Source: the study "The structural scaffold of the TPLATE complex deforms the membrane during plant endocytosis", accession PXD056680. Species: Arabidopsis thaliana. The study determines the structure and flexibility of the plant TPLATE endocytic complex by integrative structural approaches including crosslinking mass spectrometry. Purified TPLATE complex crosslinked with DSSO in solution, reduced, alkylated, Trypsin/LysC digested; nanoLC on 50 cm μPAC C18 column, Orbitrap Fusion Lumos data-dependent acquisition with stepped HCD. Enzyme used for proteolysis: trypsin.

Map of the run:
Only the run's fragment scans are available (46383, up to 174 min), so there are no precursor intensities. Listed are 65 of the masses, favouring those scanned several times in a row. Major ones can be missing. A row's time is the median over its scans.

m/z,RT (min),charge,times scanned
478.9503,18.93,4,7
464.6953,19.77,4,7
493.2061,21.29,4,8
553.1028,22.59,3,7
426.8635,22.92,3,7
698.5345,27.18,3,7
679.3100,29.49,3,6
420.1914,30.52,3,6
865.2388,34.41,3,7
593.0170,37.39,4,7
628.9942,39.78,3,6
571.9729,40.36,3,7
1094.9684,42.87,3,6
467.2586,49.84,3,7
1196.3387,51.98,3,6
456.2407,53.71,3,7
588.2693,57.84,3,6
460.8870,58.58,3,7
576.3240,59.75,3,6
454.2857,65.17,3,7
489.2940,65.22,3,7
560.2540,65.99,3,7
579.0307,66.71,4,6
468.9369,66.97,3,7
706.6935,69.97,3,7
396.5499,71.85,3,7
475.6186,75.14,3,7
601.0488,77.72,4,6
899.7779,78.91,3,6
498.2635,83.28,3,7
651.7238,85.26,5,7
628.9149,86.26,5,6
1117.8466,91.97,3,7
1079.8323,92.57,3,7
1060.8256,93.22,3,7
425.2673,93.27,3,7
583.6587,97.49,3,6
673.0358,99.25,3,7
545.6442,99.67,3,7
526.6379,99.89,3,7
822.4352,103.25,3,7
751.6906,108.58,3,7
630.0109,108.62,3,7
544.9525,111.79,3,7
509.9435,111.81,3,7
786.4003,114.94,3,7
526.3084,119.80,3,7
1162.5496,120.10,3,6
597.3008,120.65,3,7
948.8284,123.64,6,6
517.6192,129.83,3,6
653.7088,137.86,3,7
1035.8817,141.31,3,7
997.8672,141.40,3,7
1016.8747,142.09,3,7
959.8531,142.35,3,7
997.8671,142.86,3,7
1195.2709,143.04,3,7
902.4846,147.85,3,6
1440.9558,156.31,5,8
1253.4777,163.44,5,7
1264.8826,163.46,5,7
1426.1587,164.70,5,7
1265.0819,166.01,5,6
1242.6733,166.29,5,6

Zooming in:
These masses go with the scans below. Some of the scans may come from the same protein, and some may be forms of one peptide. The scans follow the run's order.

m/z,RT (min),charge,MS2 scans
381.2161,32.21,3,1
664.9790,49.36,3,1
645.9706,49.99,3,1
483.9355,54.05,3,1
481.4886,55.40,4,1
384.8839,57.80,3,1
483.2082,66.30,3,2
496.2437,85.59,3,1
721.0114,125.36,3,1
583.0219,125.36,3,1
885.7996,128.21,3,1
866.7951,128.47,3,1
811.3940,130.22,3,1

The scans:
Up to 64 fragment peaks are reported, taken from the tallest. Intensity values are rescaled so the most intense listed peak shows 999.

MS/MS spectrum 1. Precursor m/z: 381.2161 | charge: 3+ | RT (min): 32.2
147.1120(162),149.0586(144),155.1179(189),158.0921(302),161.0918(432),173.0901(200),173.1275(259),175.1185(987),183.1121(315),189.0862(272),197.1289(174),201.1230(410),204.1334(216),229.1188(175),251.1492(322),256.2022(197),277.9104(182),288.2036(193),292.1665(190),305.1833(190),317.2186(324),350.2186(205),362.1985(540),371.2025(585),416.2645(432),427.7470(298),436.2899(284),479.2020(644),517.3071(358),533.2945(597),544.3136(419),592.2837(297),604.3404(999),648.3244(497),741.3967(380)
Likeliest peptide: STVIHSTAVAR (0.99)
Labelled peaks: y1-NH3 158.0921; a2 161.0918; TA internal 173.0901; TV-CO internal 173.1275; y1 175.1185; TV-H2O internal 183.1121; b2 189.0862; TV internal 201.1230; IH internal 251.1492; VIH internal 350.2186; y7-H2O++ 362.1985; y7++ 371.2025; y4 416.2645; y8++ 427.7470; y5 517.3071; y6 604.3404; y7 741.3967

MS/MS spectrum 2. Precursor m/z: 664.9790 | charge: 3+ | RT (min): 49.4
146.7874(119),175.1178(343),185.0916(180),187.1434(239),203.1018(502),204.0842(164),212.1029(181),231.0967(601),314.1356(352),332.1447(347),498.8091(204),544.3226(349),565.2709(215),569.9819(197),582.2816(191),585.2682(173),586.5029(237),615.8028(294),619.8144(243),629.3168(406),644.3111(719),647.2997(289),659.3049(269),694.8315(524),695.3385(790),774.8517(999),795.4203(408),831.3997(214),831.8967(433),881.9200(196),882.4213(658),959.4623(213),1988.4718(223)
Likeliest peptide: TETLC(cam)TGTGNYGH(cam)GNVVR (0.70)
Labelled peaks: y1 175.1178; a2 203.1018; b2 231.0967; b3-H2O 314.1356; b3 332.1447; y5 544.3226; y10++ 565.2709; y11++ 615.8028; y12++ 644.3111; p-NH3+++ 659.3049; y13++ 694.8315; y13++ isotope 695.3385; y14++ 774.8517; y7 795.4203; y15++ 831.3997; y16++ 881.9200

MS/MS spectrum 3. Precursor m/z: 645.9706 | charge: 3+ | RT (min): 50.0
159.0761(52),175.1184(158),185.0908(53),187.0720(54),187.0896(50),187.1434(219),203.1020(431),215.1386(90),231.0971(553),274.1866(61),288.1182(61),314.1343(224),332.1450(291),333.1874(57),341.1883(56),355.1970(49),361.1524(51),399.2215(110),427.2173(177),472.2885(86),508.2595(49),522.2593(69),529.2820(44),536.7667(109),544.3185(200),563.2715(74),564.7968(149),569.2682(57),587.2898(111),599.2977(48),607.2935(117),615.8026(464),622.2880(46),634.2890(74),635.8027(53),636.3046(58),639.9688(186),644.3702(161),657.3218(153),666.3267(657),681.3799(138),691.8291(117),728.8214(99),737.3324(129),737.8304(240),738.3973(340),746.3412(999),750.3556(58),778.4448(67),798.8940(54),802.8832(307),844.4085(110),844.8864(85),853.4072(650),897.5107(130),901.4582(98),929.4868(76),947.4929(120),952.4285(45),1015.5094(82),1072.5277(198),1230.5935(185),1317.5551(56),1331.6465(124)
Likeliest peptide: TETLC(cam)TGTGNYGHGNVVR (0.99)
Labelled peaks: TG internal 159.0761; y1 175.1184; TL-CO internal 187.1434; a2 203.1020; TL internal 215.1386; b2 231.0971; y2 274.1866; b3-H2O 314.1343; b3 332.1450; y6++ 341.1883; b4-H2O 427.2173; y9++ 508.2595; y10++ 536.7667; y5 544.3185; y11++ 587.2898; y12-NH3++ 607.2935; y12++ 615.8026; p-H2O+++ 639.9688; y13-H2O++ 657.3218; y13++ 666.3267; y6 681.3799; y14-H2O++ 737.3324; y14-NH3++ 737.8304; y7 738.3973; y14++ 746.3412; y15++ 802.8832; y16-H2O++ 844.4085; y16-NH3++ 844.8864; y16++ 853.4072; y8 901.4582; y9 1015.5094; y10 1072.5277; y12 1230.5935; y13 1331.6465

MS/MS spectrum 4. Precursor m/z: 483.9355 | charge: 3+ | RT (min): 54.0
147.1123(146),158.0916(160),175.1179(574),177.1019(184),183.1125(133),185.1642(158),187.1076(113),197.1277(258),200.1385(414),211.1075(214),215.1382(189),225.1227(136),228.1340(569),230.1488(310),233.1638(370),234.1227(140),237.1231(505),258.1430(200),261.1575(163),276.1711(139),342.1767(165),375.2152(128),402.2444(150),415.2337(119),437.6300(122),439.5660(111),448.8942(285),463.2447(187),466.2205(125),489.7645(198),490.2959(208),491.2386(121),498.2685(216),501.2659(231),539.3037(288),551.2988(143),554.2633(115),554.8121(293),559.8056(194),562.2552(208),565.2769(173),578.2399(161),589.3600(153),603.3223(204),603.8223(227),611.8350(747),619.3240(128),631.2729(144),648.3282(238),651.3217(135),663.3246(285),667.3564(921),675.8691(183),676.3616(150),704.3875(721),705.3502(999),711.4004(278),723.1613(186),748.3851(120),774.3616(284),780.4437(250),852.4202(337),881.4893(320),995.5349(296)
Likeliest peptide: VQNLNTLQHNLR (0.99)
Labelled peaks: y1-NH3 158.0916; y1 175.1179; a2 200.1385; b2-NH3 211.1075; b2 228.1340; b3 342.1767; y3 402.2444; y8-NH3++ 489.7645; y8++ 498.2685; y4 539.3037; b5-H2O 551.2988; y9++ 554.8121; y10-NH3++ 603.3223; y10-NH3++ isotope 603.8223; y10++ 611.8350; y5 667.3564; y11++ 675.8691; y6 780.4437; y7 881.4893; y8 995.5349

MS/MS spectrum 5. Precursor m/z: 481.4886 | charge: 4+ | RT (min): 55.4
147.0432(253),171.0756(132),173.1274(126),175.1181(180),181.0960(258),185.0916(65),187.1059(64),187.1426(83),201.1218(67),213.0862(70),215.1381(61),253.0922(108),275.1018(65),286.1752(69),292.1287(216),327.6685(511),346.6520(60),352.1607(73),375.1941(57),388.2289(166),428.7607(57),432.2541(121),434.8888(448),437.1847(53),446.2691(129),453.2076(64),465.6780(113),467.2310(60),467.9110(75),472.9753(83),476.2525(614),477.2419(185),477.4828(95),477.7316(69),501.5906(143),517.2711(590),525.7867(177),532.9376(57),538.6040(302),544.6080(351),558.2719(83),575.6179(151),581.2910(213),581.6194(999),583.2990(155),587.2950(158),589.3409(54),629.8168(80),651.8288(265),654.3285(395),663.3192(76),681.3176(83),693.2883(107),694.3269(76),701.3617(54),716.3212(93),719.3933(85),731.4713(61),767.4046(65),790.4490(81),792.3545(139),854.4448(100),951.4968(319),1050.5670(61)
Likeliest peptide: YQETVHDVPSLHEVNR (0.99)
Labelled peaks: TV-CO internal 173.1274; y1 175.1181; PS internal 185.0916; TV internal 201.1218; HD internal 253.0922; b2-NH3 275.1018; b2 292.1287; y5++ 327.6685; VHD internal 352.1607; y3 388.2289; y11+++ 434.8888; b7++ 437.1847; TVHD internal 453.2076; y12+++ 467.9110; y8++ 476.2525; y13+++ 501.5906; y4 517.2711; y9++ 525.7867; y14+++ 544.6080; y10++ 583.2990; y15+++ 587.2950; y11++ 651.8288; y5 654.3285; y12++ 701.3617; y7 854.4448; y8 951.4968; y9 1050.5670

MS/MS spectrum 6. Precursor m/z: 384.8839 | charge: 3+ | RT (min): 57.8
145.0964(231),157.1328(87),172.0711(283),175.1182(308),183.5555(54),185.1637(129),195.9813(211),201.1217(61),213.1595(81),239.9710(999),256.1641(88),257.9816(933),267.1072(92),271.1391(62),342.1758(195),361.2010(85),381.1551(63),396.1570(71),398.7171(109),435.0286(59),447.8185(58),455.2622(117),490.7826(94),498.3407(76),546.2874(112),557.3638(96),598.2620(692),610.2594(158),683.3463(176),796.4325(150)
Likeliest peptide: TAAIIHELER (0.99)
Labelled peaks: a2 145.0964; y1 175.1182; AAI internal 256.1641; y5++ 342.1758; y6++ 398.7171; y7++ 455.2622; y8++ 490.7826; y4 546.2874; y5 683.3463; y6 796.4325

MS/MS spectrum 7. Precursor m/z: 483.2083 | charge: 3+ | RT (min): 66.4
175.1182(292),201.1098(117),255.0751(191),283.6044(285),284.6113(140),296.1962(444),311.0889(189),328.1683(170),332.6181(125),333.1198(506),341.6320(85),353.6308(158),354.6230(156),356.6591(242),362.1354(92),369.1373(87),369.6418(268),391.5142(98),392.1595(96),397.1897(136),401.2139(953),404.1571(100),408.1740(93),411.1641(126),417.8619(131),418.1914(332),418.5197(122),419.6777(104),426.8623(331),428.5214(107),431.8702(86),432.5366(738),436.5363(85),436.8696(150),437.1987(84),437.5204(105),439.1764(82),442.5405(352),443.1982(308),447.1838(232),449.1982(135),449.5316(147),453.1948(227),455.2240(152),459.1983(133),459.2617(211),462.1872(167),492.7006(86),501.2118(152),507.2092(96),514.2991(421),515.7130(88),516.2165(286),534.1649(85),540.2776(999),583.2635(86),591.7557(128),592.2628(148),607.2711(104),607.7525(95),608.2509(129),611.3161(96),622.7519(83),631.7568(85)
Likeliest peptide: not identified

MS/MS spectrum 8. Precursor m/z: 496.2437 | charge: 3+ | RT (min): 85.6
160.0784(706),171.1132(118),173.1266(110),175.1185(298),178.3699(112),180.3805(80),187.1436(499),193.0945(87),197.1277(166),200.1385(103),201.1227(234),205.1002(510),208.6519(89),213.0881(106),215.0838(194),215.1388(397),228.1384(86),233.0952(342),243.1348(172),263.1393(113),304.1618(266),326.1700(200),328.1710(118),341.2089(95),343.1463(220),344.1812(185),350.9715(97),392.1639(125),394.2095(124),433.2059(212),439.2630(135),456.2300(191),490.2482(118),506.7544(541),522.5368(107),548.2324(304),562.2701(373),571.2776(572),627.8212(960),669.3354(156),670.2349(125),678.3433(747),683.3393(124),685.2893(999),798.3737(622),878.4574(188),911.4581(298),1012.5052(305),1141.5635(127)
Likeliest peptide: MTLETLLHDEER (0.99)
Labelled peaks: y1 175.1185; TL-CO internal 187.1436; TL-H2O internal 197.1277; a2 205.1002; b2-H2O 215.0838; TL internal 215.1388; b2 233.0952; LE internal 243.1348; y2 304.1618; TLE-H2O internal 326.1700; b3-H2O 328.1710; y5++ 343.1463; TLE internal 344.1812; y3 433.2059; y7++ 456.2300; p-H2O+++ 490.2482; y8++ 506.7544; y4 548.2324; y9-H2O++ 562.2701; y9++ 571.2776; y10++ 627.8212; y11-H2O++ 669.3354; y11++ 678.3433; y5 685.2893; y6 798.3737; y7 911.4581; y8 1012.5052

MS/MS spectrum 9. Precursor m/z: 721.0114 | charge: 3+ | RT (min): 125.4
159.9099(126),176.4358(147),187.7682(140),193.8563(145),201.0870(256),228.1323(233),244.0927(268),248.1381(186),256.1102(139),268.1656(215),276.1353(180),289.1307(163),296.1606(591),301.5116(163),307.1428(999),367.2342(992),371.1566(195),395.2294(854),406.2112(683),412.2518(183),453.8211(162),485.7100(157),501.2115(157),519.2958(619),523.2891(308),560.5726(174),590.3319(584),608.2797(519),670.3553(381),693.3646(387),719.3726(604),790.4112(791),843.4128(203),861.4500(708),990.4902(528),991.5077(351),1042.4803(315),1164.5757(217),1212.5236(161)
Likeliest peptide: (pyro)-QALVQFENEEEAAEALVC(cam)K (0.99)
Labelled peaks: EA internal 201.0870; VQ internal 228.1323; EN internal 244.0927; QF-CO internal 248.1381; a3 268.1656; QF internal 276.1353; y2-H2O 289.1307; b3 296.1606; y2 307.1428; a4 367.2342; b4 395.2294; y3 406.2112; ALVQ internal 412.2518; y4 519.2958; b5 523.2891; y5 590.3319; b6 670.3553; y6 719.3726; y7 790.4112; y8 861.4500; y9 990.4902; b9 1042.4803

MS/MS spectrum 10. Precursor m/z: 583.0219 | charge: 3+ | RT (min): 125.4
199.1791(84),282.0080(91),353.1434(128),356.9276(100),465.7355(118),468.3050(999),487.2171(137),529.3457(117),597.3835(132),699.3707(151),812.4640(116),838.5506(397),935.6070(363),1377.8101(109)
Likeliest peptide: SAQEAIVLPPLVALAVR (0.90)
Labelled peaks: y9++ 468.3050; b5 487.2171; y5 529.3457; b7 699.3707; b8 812.4640; y8 838.5506; y9 935.6070

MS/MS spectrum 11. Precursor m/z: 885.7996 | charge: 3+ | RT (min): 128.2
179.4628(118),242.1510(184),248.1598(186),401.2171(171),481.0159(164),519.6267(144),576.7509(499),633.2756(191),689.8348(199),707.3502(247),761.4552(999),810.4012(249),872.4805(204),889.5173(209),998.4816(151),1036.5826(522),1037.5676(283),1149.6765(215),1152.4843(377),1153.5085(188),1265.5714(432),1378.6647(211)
Likeliest peptide: NVGH(cam)EISENDLLQLFQPFGVITK (0.25); else NVGHE(cam)ISENDLLQLFQPFGVITK (0.05)
Labelled peaks for the leading candidate: LQ internal 242.1510; y2 248.1598; PFGV internal 401.2171; b10++ 576.7509; b12++ 689.8348; b6 707.3502; y7 761.4552; b14++ 810.4012; y8-NH3 872.4805; y8 889.5173; y9 1036.5826; y10 1149.6765; b10 1152.4843; b11 1265.5714; b12 1378.6647

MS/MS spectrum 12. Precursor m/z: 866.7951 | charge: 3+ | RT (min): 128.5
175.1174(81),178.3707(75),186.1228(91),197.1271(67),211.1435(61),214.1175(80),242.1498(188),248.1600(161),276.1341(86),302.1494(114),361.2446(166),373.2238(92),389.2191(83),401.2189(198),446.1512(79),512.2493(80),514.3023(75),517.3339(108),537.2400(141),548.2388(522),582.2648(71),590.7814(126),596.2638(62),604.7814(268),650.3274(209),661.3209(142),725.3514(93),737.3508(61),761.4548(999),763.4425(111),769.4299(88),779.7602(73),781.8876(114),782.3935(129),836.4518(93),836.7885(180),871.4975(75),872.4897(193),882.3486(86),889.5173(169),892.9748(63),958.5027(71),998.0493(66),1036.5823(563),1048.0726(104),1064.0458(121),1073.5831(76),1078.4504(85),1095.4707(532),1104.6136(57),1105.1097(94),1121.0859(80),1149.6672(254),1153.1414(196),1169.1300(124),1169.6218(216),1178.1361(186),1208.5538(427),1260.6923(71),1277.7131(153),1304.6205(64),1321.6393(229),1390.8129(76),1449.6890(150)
Likeliest peptide: NVGHEISENDLLQLFQPFGVITK (0.99)
Labelled peaks: a2 186.1228; b2 214.1175; LQ internal 242.1498; y2 248.1600; FQ internal 276.1341; PFG internal 302.1494; y3 361.2446; QLF internal 389.2191; PFGV internal 401.2189; SEND internal 446.1512; PFGVI internal 514.3023; y5 517.3339; b5 537.2400; b10++ 548.2388; b11-NH3++ 596.2638; b11++ 604.7814; b6 650.3274; b12++ 661.3209; b13++ 725.3514; b7 737.3508; y7 761.4548; b14++ 781.8876; b14++ isotope 782.3935; y8-H2O 871.4975; y8-NH3 872.4897; y8 889.5173; y9 1036.5823; b10-NH3 1078.4504; b10 1095.4707; y10 1149.6672; b11 1208.5538; y11-NH3 1260.6923; y11 1277.7131; b12-NH3 1304.6205; b12 1321.6393; y12 1390.8129; b13 1449.6890

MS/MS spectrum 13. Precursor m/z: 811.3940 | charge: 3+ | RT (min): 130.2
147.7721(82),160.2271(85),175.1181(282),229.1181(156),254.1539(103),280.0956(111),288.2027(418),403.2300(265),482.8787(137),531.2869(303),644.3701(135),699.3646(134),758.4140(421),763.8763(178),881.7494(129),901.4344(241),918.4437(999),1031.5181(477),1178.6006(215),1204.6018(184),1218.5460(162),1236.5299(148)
Likeliest peptide: ATTYC(cam)QLVESTFLC(cam)NLQDLR (0.90)
Labelled peaks: y1 175.1181; VE internal 229.1181; y2 288.2027; y3 403.2300; y4 531.2869; y5 644.3701; y6 758.4140; y7 918.4437; y8 1031.5181; y9 1178.6006

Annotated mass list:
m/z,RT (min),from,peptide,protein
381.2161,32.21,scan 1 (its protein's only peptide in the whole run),STVIHSTAVAR,MPK20 (rests on one peptide)
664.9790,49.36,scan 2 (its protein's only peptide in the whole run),TETLC(cam)TGTGNYGH(cam)GNVVR (uncertain),"TTL3, if the peptide is right (rests on one peptide)"
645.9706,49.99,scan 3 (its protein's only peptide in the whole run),TETLC(cam)TGTGNYGHGNVVR,TTL3 (rests on one peptide)
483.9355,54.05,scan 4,VQNLNTLQHNLR,Sucrose synthase (A0A5S9XHE2)
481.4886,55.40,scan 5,YQETVHDVPSLHEVNR,BRM
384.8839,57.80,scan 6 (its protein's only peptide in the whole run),TAAIIHELER,"HAD-superfamily hydrolase, subfamily IG, 5'-nucleotidase (A0A178VR03) (rests on one peptide)"
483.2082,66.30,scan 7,no label,-
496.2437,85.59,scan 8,MTLETLLHDEER,BRM
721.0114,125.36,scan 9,(pyro)-QALVQFENEEEAAEALVC(cam)K,At1g43190
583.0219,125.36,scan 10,SAQEAIVLPPLVALAVR,Sucrose synthase (A0A5S9XHE2)
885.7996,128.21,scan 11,NVGH(cam)EISENDLLQLFQPFGVITK (only a guess),"At1g43190, if the peptide is right"
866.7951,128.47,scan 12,NVGHEISENDLLQLFQPFGVITK,At1g43190
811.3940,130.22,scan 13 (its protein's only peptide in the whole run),ATTYC(cam)QLVESTFLC(cam)NLQDLR,PRMT16 (rests on one peptide)

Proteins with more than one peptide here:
- Scans 4 and 10: 2 peptides of Sucrose synthase (C24_LOCUS14519, A0A5S9XHE2). These scans cover residues 75-91 and 200-211 of its 808 residues.
- Scans 5 and 8: 2 peptides of ATP-dependent helicase BRM (BRM, Q6EVK6). These scans cover residues 1506-1533 of its 2193 residues.
- Scans 9 and 12: 2 peptides of Polypyrimidine tract-binding protein homolog 3 (At1g43190, Q6ICX4). These scans cover residues 12-34 and 394-412 of its 432 residues. Scan 11 may belong here too.